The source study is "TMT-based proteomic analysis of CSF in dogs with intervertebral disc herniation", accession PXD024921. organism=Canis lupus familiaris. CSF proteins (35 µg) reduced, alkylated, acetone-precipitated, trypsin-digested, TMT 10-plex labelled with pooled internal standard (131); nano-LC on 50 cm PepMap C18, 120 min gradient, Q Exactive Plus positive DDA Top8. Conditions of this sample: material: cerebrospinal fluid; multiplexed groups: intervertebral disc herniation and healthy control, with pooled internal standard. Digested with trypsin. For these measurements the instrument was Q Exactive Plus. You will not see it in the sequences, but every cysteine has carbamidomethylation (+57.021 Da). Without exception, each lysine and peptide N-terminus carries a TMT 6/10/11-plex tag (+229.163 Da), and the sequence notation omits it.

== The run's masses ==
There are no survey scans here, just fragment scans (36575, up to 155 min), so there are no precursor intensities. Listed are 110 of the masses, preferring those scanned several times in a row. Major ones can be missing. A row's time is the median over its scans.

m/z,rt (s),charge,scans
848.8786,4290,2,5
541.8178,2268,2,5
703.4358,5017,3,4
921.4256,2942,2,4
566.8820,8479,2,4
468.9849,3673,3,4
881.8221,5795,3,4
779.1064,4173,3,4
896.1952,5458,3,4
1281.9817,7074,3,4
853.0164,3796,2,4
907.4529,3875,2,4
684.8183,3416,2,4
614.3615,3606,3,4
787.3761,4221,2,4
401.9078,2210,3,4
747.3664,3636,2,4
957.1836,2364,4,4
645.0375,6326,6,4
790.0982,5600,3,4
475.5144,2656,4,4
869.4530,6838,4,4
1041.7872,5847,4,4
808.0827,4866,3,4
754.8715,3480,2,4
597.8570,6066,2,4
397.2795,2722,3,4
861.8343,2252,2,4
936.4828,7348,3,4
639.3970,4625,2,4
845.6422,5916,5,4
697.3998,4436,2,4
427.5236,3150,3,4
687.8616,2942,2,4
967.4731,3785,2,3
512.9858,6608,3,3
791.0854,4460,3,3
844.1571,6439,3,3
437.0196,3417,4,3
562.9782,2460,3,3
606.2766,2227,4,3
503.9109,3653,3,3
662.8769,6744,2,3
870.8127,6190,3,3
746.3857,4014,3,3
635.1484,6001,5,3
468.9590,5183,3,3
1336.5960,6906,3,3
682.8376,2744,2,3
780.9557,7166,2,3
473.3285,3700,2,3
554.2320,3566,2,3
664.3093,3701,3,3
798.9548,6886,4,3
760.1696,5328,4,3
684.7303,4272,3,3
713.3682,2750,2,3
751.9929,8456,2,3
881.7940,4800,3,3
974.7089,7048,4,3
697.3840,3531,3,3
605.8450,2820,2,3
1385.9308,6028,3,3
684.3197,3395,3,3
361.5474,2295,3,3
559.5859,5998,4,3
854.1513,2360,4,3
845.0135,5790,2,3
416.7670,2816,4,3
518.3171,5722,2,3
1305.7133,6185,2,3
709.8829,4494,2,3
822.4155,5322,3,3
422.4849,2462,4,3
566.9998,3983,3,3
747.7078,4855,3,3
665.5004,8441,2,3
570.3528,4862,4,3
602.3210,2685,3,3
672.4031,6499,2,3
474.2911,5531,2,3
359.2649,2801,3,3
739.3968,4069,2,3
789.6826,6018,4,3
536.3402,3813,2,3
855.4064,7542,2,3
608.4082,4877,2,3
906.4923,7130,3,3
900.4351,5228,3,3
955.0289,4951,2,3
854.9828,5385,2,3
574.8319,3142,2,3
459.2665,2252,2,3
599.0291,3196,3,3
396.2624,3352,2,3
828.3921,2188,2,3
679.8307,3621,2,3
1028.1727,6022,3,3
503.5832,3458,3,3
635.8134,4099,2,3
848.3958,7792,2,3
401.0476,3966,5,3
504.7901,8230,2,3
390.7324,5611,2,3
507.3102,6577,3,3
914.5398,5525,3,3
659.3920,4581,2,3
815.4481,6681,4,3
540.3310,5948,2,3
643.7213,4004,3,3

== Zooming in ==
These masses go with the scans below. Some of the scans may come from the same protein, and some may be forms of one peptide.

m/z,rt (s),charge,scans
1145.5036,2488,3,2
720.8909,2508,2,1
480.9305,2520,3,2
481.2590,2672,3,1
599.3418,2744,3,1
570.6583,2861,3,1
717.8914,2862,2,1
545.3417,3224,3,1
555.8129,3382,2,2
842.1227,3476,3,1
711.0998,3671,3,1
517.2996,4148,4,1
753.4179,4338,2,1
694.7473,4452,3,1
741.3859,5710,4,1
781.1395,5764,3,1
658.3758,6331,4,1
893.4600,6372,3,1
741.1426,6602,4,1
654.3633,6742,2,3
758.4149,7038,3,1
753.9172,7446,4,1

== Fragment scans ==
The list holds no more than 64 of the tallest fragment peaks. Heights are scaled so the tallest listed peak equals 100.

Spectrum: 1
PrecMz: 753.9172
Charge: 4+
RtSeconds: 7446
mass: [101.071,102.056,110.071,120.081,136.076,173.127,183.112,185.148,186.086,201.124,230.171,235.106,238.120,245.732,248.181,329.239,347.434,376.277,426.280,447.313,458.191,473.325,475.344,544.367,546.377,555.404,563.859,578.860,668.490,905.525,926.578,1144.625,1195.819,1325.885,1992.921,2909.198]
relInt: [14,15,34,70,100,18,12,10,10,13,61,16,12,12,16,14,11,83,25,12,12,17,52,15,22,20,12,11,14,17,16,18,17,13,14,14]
Fragment annotation: none
Candidate: no confident match

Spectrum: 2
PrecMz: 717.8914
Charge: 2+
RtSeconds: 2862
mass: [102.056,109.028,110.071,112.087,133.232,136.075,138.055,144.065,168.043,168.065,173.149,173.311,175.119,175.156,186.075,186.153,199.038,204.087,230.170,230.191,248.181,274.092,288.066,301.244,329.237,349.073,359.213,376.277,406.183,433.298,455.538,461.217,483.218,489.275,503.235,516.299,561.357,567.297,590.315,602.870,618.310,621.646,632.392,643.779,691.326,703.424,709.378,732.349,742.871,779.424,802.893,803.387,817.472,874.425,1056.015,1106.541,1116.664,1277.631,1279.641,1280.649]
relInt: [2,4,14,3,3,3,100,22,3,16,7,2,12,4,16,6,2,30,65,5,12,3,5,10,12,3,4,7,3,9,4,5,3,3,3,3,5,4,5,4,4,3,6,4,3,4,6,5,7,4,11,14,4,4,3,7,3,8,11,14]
Fragment annotation: 376.277 y1 +K | 433.298 y2 +G | 561.357 y3 +Q | 632.392 y4 +A | 703.424 y5 +A | 817.472 y6 +N | 1106.541 y8 +CE | 329.237 b1 +V | 489.275 b2 +C | 618.310 b3 +E | 732.349 b4 +N | 803.387 b5 +A | 874.425 b6 +A | 301.244 a1 | 590.315 a3 | 709.378 prec-17^2 | 102.056 Imm-E | 230.170 whole tag
Candidate: VCENAAQGK, probability 0.99
Protein: Cadherin-5 (CDH5, A0A8C0TC63)

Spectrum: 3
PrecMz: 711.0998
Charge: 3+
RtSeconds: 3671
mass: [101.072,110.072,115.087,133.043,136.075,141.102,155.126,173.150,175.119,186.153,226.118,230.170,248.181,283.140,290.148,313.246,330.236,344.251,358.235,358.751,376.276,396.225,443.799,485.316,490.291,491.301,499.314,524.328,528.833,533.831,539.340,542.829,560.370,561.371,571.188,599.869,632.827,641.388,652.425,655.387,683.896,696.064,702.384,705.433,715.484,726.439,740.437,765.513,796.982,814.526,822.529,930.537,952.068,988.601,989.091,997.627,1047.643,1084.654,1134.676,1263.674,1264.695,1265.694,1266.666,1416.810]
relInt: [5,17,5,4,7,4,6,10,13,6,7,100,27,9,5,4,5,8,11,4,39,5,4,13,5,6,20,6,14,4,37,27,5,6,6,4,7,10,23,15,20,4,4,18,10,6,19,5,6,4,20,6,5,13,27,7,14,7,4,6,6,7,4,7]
Fragment annotation: 376.276 y1 +K | 539.340 y2 +Y | 652.425 y3 +I | 765.513 y4 +L | 822.529 y5 +G | 1047.643 y7 +PQ | 524.328 y7^2 | 1134.676 y8 +S | 1416.810 y11 +PGQ | 715.484 b2 +QK | 997.627 b5 +PGQ | 499.314 b5^2 | 1084.654 b6 +S | 542.829 b6^2 | 655.387 b8^2 +PQ | 683.896 b9^2 +G | 740.437 b10^2 +L | 796.982 b11^2 +I | 533.831 b6-18^2 | 330.236 a1 | 705.433 prec-17^3 | 226.118 int(PQ) | 283.140 int(PGQ) | 396.225 int(PQGL) | 101.072 Imm-Q | 136.075 Imm-Y | 230.170 whole tag
Candidate: QKPGQSPQGLIYK, probability 0.99
Protein: a variant or close relative of Ig-like domain-containing protein (A0A8C0SM52)

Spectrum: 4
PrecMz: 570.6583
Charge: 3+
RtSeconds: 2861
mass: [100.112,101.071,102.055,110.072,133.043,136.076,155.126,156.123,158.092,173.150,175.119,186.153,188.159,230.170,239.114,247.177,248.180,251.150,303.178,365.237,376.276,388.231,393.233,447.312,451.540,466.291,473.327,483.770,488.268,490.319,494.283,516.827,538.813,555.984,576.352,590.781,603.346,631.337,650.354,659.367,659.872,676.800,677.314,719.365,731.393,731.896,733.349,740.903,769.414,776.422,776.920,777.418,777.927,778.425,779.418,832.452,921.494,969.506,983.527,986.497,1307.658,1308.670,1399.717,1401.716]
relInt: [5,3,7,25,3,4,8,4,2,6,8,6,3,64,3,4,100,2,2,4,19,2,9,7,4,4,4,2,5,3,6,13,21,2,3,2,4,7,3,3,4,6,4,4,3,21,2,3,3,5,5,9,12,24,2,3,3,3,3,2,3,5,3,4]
Fragment annotation: none
Candidate: unidentified

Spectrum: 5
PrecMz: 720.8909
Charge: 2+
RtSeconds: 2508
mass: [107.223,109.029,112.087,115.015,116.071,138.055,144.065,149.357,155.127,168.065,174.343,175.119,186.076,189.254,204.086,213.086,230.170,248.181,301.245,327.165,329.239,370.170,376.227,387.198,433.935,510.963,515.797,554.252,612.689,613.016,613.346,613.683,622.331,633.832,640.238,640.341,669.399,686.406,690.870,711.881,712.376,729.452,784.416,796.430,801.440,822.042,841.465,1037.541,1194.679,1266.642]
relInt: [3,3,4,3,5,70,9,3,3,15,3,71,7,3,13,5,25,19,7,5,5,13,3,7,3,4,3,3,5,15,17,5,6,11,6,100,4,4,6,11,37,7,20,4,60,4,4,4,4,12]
Fragment annotation: 175.119 y1 +R | 387.198 y3 +PD | 640.341 y6 +PGV | 329.239 b1 +V | 686.406 b4 +SNR | 801.440 b5 +D | 633.832 b10^2 | 370.170 y3-17 | 622.331 y6-18 | 784.416 b5-17 | 301.245 a1 | 711.881 prec-18^2 | 712.376 prec-17^2 | 213.086 int(DP) | 112.087 Imm-R-17 | 230.170 whole tag
Candidate: VSNRDPGVPDR, probability 0.95
Protein: Ig-like domain-containing protein (A0A8C0SM52)

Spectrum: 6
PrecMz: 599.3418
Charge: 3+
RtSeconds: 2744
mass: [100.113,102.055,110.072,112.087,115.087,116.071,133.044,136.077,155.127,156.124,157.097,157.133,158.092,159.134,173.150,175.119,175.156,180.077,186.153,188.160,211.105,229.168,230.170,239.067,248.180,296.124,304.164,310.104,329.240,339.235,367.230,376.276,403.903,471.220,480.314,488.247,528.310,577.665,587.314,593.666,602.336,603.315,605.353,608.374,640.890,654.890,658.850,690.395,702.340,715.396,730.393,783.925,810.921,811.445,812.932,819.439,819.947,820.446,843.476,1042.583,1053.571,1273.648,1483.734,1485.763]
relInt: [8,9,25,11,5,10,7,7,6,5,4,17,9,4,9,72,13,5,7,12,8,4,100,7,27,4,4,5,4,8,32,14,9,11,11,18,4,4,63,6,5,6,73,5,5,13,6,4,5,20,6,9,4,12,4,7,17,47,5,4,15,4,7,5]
Fragment annotation: 175.119 y1 +R | 304.164 y2 +E | 488.247 y4 +PS | 587.314 y5 +V | 702.340 y6 +D | 658.850 y9^2 +QKE | 715.396 y10^2 +I | 367.230 b1 +H | 480.314 b2 +I | 608.374 b3 +Q | 605.353 b6^2 +KED | 654.890 b7^2 +V | 811.445 b10^2 +PSE | 158.092 y1-17 | 471.220 y4-17 | 339.235 a1 | 593.666 prec-17^3 | 602.336 int(KED) | 730.393 int(QKED) | 102.055 Imm-E | 110.072 Imm-H | 112.087 Imm-R-17 | 230.170 whole tag
Candidate: HIQKEDVPSER, probability 0.99
Protein: Alpha-S1-casein (CSN1S1, P02662, Bos taurus), a common contaminant

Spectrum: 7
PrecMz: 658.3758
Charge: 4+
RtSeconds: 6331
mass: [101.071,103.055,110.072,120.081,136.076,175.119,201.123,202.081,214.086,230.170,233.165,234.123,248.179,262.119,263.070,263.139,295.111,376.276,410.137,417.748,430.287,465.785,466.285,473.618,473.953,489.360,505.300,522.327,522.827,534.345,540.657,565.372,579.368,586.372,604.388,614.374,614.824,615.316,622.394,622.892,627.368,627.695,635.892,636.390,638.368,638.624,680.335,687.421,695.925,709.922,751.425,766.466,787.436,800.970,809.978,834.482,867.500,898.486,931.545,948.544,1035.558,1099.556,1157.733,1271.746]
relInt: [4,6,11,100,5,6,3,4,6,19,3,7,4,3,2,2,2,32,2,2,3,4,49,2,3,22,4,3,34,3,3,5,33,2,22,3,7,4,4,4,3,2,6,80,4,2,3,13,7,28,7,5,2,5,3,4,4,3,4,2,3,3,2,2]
Fragment annotation: 376.276 y1 +K | 489.360 y2 +L | 604.388 y3 +D | 751.425 y4 +M(ox) | 898.486 y5 +F | 1099.556 y7 +SN | 466.285 b5^2 | 522.827 b6^2 +L | 1157.733 b7 +L | 579.368 b7^2 | 636.390 b8^2 +N | 709.922 b9^2 +F | 766.466 b10^2 +L | 809.978 b11^2 +S | 586.372 y3-18 | 687.421 y4-64 | 800.970 b11-18^2 | 201.123 int(LS) | 202.081 int(SN) | 234.123 int(NF-28) | 262.119 int(NF) | 263.070 int(M(ox)D) | 295.111 int(FM(ox)) | 410.137 int(FM(ox)D) | 120.081 Imm-F | 230.170 whole tag
Candidate: KAGTDLLNFLSNFM(ox)DLK, probability 0.99
Protein: Apolipoprotein A-II (APOA2, E2RAK7)

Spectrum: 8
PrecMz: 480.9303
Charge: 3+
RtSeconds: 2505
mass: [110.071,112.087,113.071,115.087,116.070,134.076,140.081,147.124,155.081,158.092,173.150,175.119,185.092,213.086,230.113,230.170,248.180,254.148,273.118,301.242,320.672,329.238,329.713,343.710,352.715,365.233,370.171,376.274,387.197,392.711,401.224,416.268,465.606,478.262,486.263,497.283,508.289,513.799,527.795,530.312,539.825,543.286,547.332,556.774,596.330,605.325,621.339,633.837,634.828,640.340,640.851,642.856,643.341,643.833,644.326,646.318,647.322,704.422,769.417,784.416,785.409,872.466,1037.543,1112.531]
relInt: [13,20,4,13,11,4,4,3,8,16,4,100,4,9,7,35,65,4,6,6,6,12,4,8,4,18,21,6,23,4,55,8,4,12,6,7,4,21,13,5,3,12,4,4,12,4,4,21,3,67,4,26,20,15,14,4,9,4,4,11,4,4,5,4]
Same neutral mass as scan 5, at another charge and at about the same time. Shared peaks include that scan's b1, b10^2, y1, y3 and y6.
Fragment annotation: 175.119 y1 +R | 387.197 y3 +PD | 486.263 y4 +V | 543.286 y5 +G | 640.340 y6 +P | 320.672 y6^2 | 1112.531 y10 | 556.774 y10^2 | 329.238 b1 +V | 416.268 b2 +S | 530.312 b3 +N | 343.710 b4^2 +R | 401.224 b5^2 +D | 478.262 b7^2 +PG | 527.795 b8^2 +V | 633.837 b10^2 +PD | 158.092 y1-17 | 273.118 y2-17 | 370.171 y3-17 | 784.416 b5-17 | 392.711 b5-17^2 | 1037.543 b8-17 | 301.242 a1 | 155.081 int(PG) | 185.092 int(DP-28) | 213.086 int(DP) | 254.148 int(PGV) | 112.087 Imm-R-17 | 230.170 whole tag
Candidate: VSNRDPGVPDR, probability 0.99
Protein: Ig-like domain-containing protein (A0A8C0SM52)

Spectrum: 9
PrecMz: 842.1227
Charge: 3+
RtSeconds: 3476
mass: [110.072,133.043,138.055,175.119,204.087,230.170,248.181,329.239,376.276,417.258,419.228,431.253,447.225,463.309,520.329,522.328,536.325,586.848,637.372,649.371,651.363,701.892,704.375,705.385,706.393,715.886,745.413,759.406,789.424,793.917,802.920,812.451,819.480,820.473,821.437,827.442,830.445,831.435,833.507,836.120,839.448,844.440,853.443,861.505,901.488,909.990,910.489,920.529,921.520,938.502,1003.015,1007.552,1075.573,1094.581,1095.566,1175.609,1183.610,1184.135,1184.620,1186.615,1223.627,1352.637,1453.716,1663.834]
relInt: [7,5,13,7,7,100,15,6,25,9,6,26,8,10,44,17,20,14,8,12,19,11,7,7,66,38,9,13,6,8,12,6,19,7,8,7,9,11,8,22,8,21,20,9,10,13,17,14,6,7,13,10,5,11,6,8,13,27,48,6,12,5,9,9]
Fragment annotation: 376.276 y1 +K | 463.309 y2 +S | 520.329 y3 +G | 649.371 y4 +E | 706.393 y5 +G | 819.480 y6 +L | 920.529 y7 +T | 1007.552 y8 +S | 1094.581 y9 +S | 1223.627 y10 +E | 1453.716 y12 +TE | 1663.834 y14 +PI | 447.225 b2 +GC | 861.505 b4 +GK | 431.253 b4^2 | 536.325 b6^2 +PI | 586.848 b7^2 +T | 651.363 b8^2 +E | 715.886 b9^2 +E | 759.406 b10^2 +S | 802.920 b11^2 +S | 853.443 b12^2 +T | 909.990 b13^2 +L | 938.502 b14^2 +G | 1003.015 b15^2 +E | 793.917 b11-18^2 | 844.440 b12-18^2 | 901.488 b13-17^2 | 419.228 a2 | 833.507 a4 | 836.120 prec-18^3 | 133.043 Imm-C(cam) | 230.170 whole tag | 910.489 b13^2 13C
Candidate: GCGKPITEESSTLGEGSK, probability 0.99
Protein: Neural cell adhesion molecule L1-like protein (A0A8C0NJW6)

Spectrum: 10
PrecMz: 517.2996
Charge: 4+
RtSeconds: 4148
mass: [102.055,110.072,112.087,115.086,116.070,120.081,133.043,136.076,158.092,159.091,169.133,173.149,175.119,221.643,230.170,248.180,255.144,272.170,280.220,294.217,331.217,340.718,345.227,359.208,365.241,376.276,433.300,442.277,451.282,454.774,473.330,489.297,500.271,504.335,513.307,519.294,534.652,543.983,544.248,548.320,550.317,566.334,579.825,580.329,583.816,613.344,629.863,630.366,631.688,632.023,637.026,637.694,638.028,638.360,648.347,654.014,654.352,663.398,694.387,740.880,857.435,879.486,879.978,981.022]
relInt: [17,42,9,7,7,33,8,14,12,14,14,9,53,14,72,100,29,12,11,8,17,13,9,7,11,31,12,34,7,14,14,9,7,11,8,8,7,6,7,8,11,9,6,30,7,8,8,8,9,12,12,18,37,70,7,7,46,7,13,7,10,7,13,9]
Fragment annotation: 175.119 y1 +R | 158.092 y1-17 | 102.055 Imm-E | 112.087 Imm-R-17 | 230.170 whole tag
Candidate: IETM(ox)REKVLASSAR selected as M+1, probability 0.30
Protein: Albumin (ALB, P02769, Bos taurus), a common contaminant, if the peptide is right

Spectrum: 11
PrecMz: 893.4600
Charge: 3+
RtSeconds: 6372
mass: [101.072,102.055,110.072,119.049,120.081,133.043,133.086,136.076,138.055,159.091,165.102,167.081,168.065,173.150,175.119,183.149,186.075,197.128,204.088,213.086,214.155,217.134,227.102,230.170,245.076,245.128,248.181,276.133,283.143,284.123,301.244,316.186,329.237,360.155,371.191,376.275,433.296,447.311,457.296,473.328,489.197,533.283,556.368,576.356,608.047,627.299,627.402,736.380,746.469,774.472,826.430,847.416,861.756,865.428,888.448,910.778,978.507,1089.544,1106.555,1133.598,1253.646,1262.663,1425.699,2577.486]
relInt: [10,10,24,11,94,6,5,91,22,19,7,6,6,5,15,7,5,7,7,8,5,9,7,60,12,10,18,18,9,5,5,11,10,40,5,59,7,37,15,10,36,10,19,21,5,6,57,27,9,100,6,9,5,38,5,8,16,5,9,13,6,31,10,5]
Fragment annotation: 376.275 y1 +K | 447.311 y2 +A | 576.356 y3 +E | 736.380 y4 +C | 865.428 y5 +E | 978.507 y6 +I | 1106.555 y7 +Q | 1253.646 y8 +F | 329.237 b1 +V | 457.296 b2 +Q | 556.368 b3 +V | 627.402 b4 +A | 774.472 b5 +F | 1133.598 b8 +PFD | 1262.663 b9 +E | 1425.699 b10 +Y | 847.416 y5-18 | 1089.544 y7-17 | 301.244 a1 | 217.134 int(FP-28) | 245.076 int(DE) | 245.128 int(FP) | 276.133 int(FQ) | 360.155 int(PFD) | 371.191 int(QIE) | 489.197 int(PFDE) | 101.072 Imm-Q | 102.055 Imm-E | 120.081 Imm-F | 133.043 Imm-C(cam) | 136.076 Imm-Y | 230.170 whole tag
Candidate: VQVAFPFDEYFQIECEAK, probability 0.99
Protein: Neural cell adhesion molecule L1-like protein (A0A8C0NJW6)

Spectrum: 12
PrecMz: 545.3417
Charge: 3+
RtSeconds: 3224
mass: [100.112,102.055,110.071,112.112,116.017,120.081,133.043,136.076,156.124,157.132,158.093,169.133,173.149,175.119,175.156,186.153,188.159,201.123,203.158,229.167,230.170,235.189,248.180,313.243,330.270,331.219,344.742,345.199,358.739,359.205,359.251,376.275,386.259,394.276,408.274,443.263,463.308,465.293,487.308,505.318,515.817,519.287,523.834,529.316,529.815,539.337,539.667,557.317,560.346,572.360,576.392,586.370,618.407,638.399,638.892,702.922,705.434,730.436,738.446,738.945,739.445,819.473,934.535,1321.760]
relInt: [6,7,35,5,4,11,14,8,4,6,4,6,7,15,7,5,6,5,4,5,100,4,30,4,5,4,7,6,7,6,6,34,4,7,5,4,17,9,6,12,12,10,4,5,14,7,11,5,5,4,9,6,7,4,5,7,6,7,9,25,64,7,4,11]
Fragment annotation: 376.275 y1 +K | 463.308 y2 +S | 576.392 y3 +L | 705.434 y4 +E | 819.473 y5 +N | 638.399 y7^2 +KV | 358.739 b2^2 +EK | 408.274 b3^2 +V | 465.293 b4^2 +N | 529.815 b5^2 +E | 359.251 y1-17 | 331.219 a1 | 539.337 prec-18^3 | 539.667 prec-17^3 | 102.055 Imm-E | 230.170 whole tag
Candidate: EKVNELSK, probability 0.99
Protein: Alpha-S1-casein (CSN1S1, P02662, Bos taurus), a common contaminant

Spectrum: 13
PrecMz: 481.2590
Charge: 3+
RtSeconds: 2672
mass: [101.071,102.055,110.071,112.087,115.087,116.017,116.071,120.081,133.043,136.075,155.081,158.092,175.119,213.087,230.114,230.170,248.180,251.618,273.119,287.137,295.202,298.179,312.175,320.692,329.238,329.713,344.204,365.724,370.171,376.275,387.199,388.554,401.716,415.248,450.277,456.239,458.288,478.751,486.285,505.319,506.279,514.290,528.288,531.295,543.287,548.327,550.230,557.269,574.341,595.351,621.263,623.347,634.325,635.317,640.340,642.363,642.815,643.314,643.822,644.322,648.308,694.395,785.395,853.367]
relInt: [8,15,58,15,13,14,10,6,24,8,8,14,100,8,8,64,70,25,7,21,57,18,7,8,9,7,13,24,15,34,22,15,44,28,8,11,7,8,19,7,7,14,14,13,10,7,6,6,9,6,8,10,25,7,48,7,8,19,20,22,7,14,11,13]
Against scan 8, the neutral mass is about 0.99 Da heavier. Shared peaks include that scan's b1, y1, y3, y5 and y6. Shifted by that mass, divided by the ion's charge: that scan's b3 to 531.295, b4^2 to 344.204, b5^2 to 401.716, b7^2 to 478.751, b8^2 to 528.288.
Fragment annotation: 175.119 y1 +R | 387.199 y3 +PD | 543.287 y5 +GV | 640.340 y6 +P | 456.239 y8^2 +RD | 557.269 y10^2 +SN(deam) | 329.238 b1 +V | 531.295 b3 +SN(deam) | 344.204 b4^2 +R | 401.716 b5^2 +D | 478.751 b7^2 +PG | 528.288 b8^2 +V | 634.325 b10^2 +PD | 158.092 y1-17 | 273.119 y2-17 | 370.171 y3-17 | 785.395 b5-17 | 112.087 Imm-R-17 | 230.170 whole tag
Candidate: VSN(deam)RDPGVPDR, probability 0.99
Protein: Ig-like domain-containing protein (A0A8C0SM52)

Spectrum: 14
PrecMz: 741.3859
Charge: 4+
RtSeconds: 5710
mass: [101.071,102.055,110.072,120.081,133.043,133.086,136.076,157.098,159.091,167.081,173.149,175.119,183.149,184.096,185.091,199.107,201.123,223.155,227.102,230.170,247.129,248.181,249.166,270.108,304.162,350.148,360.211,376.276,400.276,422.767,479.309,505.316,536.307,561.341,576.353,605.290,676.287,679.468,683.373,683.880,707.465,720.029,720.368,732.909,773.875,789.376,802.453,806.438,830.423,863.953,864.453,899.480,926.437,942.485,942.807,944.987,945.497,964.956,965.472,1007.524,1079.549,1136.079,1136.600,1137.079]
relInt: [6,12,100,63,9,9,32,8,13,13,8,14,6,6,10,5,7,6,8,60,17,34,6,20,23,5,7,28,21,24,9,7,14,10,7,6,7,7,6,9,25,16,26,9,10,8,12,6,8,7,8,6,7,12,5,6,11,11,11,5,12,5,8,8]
Fragment annotation: 175.119 y1 +R | 304.162 y2 +E | 676.287 y5 +EQD | 789.376 y6 +I | 926.437 y7 +H | 400.276 b2 +GL | 707.465 b5 +PPL | 422.767 b6^2 +H | 479.309 b7^2 +I | 679.468 a5 | 101.071 Imm-Q | 102.055 Imm-E | 110.072 Imm-H | 136.076 Imm-Y | 159.091 Imm-W | 230.170 whole tag
Candidate: GLPPLHIYWMNIELEHIEQDER selected as M+1, probability 0.90
Protein: Neural cell adhesion molecule L1-like protein (A0A8C0NJW6)

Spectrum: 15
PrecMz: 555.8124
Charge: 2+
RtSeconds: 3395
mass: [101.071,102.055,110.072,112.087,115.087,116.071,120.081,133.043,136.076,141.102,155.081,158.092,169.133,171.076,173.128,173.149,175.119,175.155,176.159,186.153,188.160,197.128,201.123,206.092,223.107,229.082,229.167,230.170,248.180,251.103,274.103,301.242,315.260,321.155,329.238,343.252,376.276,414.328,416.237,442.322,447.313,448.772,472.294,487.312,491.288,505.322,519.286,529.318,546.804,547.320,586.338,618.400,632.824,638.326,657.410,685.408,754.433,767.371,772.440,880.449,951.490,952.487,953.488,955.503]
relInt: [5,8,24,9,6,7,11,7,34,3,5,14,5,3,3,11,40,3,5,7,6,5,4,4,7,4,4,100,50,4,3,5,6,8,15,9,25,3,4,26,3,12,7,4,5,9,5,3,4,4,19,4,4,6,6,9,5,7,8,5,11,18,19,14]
Fragment annotation: 175.119 y1 +R | 638.326 y5 | 767.371 y6 +E | 343.252 b1 +I | 472.294 b2 +E | 586.338 b3 +N | 685.408 b4 +V | 772.440 b5 +S | 158.092 y1-17 | 321.155 y2-17 | 754.433 b5-18 | 315.260 a1 | 657.410 a4 | 546.804 prec-17^2 | 102.055 Imm-E | 112.087 Imm-R-17 | 136.076 Imm-Y | 230.170 whole tag
Candidate: IENVSYR selected as M+1, probability 0.99
Protein: Neural cell adhesion molecule L1-like protein (A0A8C0NJW6)

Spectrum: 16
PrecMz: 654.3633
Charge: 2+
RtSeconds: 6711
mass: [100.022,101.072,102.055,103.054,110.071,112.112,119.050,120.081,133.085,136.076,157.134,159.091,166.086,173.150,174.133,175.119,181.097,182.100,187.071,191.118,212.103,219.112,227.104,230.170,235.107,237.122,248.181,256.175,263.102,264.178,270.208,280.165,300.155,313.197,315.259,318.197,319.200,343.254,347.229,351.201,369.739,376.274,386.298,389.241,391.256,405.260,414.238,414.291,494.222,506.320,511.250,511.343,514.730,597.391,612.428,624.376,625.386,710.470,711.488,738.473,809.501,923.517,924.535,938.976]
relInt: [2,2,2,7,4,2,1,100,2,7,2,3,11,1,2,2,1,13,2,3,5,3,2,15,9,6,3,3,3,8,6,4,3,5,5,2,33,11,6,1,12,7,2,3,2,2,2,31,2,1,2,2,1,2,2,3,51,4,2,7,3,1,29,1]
Fragment annotation: none
Candidate: none found

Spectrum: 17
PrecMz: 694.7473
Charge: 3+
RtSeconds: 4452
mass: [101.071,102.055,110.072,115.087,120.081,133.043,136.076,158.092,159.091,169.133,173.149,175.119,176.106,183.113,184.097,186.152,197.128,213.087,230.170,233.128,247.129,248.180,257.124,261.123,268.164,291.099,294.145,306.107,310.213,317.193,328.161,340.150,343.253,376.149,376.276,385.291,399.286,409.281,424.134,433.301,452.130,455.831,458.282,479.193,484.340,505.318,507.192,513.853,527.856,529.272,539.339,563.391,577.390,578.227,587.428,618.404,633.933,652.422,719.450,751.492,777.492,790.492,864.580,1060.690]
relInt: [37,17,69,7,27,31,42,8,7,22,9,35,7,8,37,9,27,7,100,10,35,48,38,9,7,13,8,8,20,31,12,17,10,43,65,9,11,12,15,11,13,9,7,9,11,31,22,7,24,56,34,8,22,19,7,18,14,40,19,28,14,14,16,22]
Fragment annotation: 175.119 y1 +R | 317.193 y3 +AA | 529.272 y5 +PD | 587.428 b1 +K | 399.286 b3^2 +PL | 455.831 b4^2 +I | 484.340 b5^2 +G | 527.856 b6^2 +S | 577.390 b7^2 +V | 633.933 b8^2 +L | 777.492 b11^2 +ATD | 158.092 y1-17 | 230.170 whole tag
Candidate: KPLIGSVLATDPDAAR, probability 0.99
Protein: Cadherin-5 (CDH5, A0A8C0TC63)

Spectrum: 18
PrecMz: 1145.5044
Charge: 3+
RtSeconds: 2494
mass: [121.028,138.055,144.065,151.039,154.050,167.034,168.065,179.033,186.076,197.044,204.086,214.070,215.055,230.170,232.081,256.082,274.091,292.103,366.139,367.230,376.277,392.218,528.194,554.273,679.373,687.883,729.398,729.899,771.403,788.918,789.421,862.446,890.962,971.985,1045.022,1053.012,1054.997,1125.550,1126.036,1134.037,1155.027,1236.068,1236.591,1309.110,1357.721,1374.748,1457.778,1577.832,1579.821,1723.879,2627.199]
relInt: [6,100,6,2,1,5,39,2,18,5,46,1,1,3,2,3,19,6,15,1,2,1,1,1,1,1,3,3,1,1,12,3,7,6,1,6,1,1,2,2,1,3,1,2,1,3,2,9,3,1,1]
Fragment annotation: none
Candidate: unassigned

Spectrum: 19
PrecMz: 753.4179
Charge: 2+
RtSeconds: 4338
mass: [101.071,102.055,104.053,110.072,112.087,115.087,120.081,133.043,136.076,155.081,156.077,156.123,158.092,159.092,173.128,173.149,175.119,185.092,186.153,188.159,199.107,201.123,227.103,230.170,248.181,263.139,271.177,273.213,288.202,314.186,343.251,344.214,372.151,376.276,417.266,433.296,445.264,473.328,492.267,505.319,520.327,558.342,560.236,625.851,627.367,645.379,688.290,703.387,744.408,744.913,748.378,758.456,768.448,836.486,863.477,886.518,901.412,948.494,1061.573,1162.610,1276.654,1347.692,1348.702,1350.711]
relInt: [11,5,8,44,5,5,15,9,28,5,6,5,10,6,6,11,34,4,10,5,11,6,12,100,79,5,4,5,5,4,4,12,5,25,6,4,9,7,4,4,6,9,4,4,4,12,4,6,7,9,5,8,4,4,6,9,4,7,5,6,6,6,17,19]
Fragment annotation: 175.119 y1 +R | 288.202 y2 +L | 748.378 y6 | 948.494 y8 +SL | 1061.573 y9 +L | 1162.610 y10 +T | 344.214 b1 +N | 445.264 b2 +T | 558.342 b3 +L | 645.379 b4 +S | 758.456 b5 +L | 886.518 b6 +Q | 158.092 y1-17 | 271.177 y2-17 | 627.367 b4-18 | 417.266 a2 | 744.408 prec-18^2 | 744.913 prec-17^2 | 101.071 Imm-Q | 104.053 Imm-M | 112.087 Imm-R-17 | 230.170 whole tag
Candidate: NTLSLQMNSLR, probability 0.75

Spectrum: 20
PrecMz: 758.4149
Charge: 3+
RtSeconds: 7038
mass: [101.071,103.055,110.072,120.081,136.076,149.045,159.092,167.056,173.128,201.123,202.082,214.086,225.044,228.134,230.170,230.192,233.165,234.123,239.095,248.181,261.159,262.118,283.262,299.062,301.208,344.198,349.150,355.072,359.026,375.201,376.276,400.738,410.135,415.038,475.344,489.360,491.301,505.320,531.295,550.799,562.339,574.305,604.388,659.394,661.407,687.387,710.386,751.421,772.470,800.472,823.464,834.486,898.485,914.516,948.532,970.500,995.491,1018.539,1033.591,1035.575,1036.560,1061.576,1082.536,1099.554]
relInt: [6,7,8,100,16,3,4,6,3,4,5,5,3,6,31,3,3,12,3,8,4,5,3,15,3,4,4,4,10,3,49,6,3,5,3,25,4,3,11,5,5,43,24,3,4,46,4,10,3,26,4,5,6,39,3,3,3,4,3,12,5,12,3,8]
Against scan 7, this peptide measures about 357.25 Da lighter. Shared peaks include scan 7's y1, y2, y3, y4, y5 and y7. Moved by the same mass: scan 7's b7 to 800.472 (b6 here).
Fragment annotation: 376.276 y1 +K | 489.360 y2 +L | 604.388 y3 +D | 751.421 y4 +M(ox) | 898.485 y5 +F | 1099.554 y7 +SN | 301.208 b1 +A | 574.305 b4 +GTD | 687.387 b5 +L | 800.472 b6 +L | 914.516 b7 +N | 1061.576 b8 +F | 948.532 y6-64 | 1082.536 y7-17 | 659.394 a5 | 1033.591 a8 | 173.128 int(LS-28) | 201.123 int(LS) | 202.082 int(SN) | 228.134 int(LN) | 233.165 int(FL-28) | 234.123 int(NF-28) | 261.159 int(FL) | 262.118 int(NF) | 349.150 int(SNF) | 375.201 int(LNF) | 410.135 int(FM(ox)D) | 120.081 Imm-F | 230.170 whole tag
Candidate: AGTDLLNFLSNFM(ox)DLK, probability 0.99
Protein: Apolipoprotein A-II (APOA2, E2RAK7)

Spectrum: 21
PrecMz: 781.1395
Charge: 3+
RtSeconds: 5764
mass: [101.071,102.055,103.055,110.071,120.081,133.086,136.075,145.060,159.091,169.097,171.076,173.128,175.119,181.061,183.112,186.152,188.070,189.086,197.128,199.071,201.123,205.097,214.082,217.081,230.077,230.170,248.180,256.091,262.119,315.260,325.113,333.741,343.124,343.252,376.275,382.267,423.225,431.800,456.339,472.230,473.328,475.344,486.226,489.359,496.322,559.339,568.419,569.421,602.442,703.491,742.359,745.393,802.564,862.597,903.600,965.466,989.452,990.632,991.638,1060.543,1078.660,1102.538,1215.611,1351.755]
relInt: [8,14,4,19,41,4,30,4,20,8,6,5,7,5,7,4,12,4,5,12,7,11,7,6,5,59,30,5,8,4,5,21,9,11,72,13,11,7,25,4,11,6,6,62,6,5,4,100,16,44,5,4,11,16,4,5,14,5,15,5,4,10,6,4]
Fragment annotation: 376.275 y1 +K | 489.359 y2 +L | 602.442 y3 +I | 703.491 y4 +T | 802.564 y5 +V | 903.600 y6 +T | 990.632 y7 +S | 343.252 b1 +L | 456.339 b2 +L | 569.421 b3 +L | 862.597 b6 +PPV | 991.638 b7 +E | 1078.660 b8 +S | 1351.755 b11 +GSE | 315.260 a1 | 145.060 int(SG) | 171.076 int(ST-18) | 173.128 int(TV-28) | 183.112 int(TV-18) | 189.086 int(ST) | 197.128 int(PV) | 199.071 int(ES-18) | 201.123 int(TV) | 217.081 int(ES) | 423.225 int(PPVE) | 102.055 Imm-E | 230.170 whole tag
Candidate: LLLPPVESGSESTVTILK, probability 0.99
Protein: Neural cell adhesion molecule L1-like protein (A0A8C0NJW6)

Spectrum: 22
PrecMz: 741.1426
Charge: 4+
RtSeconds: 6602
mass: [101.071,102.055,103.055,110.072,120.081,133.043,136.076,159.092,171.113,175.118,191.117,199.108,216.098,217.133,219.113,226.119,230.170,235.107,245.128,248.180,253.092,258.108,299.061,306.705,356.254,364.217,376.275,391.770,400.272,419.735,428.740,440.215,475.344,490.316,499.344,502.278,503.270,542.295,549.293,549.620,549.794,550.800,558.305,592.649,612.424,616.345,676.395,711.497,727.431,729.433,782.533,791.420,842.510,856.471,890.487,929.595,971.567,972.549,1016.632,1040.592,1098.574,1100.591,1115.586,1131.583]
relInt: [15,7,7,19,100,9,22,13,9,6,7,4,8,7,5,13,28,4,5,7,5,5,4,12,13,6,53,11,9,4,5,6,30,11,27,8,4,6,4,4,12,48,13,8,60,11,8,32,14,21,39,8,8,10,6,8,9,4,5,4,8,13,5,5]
Fragment annotation: 376.275 y1 +K | 490.316 y2 +N | 676.395 y3 +W | 791.420 y4 +D | 890.487 y5 +V | 1115.586 y7 +PQ | 558.305 y7^2 | 503.270 b3 +GDT | 616.345 b4 +L | 729.433 b5 +L | 842.510 b6 +L | 971.567 b7 +E | 1131.583 b8 +C | 1098.574 y7-17 | 549.293 y7-18^2 | 549.794 y7-17^2 | 258.108 int(AEG) | 440.215 int(PQVD) | 101.071 Imm-Q | 102.055 Imm-E | 120.081 Imm-F | 133.043 Imm-C(cam) | 159.092 Imm-W | 230.170 whole tag
Candidate: GDTLLLECFAEGLPTPQVDWNK, probability 0.99
Protein: Neural cell adhesion molecule L1-like protein (A0A8C0NJW6)

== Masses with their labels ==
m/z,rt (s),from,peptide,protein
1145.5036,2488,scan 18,unknown,-
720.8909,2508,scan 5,VSNRDPGVPDR,Ig-like domain-containing protein (A0A8C0SM52)
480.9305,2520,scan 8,VSNRDPGVPDR,Ig-like domain-containing protein (A0A8C0SM52)
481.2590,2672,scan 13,VSN(deam)RDPGVPDR,Ig-like domain-containing protein (A0A8C0SM52)
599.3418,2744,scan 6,HIQKEDVPSER,"CSN1S1 of Bos taurus, a contaminant"
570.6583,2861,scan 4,unknown,-
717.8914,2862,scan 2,VCENAAQGK,CDH5
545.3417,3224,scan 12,EKVNELSK,"CSN1S1 of Bos taurus, a contaminant"
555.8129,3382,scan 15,IENVSYR selected as M+1,Neural cell adhesion molecule L1-like protein (A0A8C0NJW6)
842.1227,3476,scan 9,GCGKPITEESSTLGEGSK,Neural cell adhesion molecule L1-like protein (A0A8C0NJW6)
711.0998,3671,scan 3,QKPGQSPQGLIYK,a variant or close relative of Ig-like domain-containing protein (A0A8C0SM52)
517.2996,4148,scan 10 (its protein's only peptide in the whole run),IETM(ox)REKVLASSAR selected as M+1 (only a guess),"ALB of Bos taurus, a contaminant, if the peptide is right (rests on one peptide)"
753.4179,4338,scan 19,NTLSLQMNSLR (uncertain),-
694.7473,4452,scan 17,KPLIGSVLATDPDAAR,CDH5
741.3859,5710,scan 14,GLPPLHIYWMNIELEHIEQDER selected as M+1,Neural cell adhesion molecule L1-like protein (A0A8C0NJW6)
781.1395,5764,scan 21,LLLPPVESGSESTVTILK,Neural cell adhesion molecule L1-like protein (A0A8C0NJW6)
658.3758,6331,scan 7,KAGTDLLNFLSNFM(ox)DLK,APOA2
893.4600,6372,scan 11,VQVAFPFDEYFQIECEAK,Neural cell adhesion molecule L1-like protein (A0A8C0NJW6)
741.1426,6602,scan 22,GDTLLLECFAEGLPTPQVDWNK,Neural cell adhesion molecule L1-like protein (A0A8C0NJW6)
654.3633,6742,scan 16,unknown,-
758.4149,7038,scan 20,AGTDLLNFLSNFM(ox)DLK,APOA2
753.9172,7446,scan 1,unknown,-

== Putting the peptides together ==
- Scans 2 and 17: 2 peptides of Cadherin-5 (CDH5, A0A8C0TC63). These scans cover residues 382-397 and 482-490 of its 772 residues.
- Scans 3, 5, 8 and 13: 2 peptides of Ig-like domain-containing protein (A0A8C0SM52) or of its close relatives.
- Scans 6 and 12: 2 peptides of Alpha-S1-casein (CSN1S1, P02662, Bos taurus), a common contaminant. These scans cover residues 50-57 and 95-105 of its 214 residues.
- Scans 7 and 20: 2 peptides of Apolipoprotein A-II (APOA2, E2RAK7). These scans cover residues 78-94 of its 100 residues.
- Scans 9, 11, 14, 15, 21 and 22: 6 peptides of Neural cell adhesion molecule L1-like protein (A0A8C0NJW6). These scans cover residues 43-60, 158-179, 253-292, 313-319 and 1016-1033 of its 1225 residues.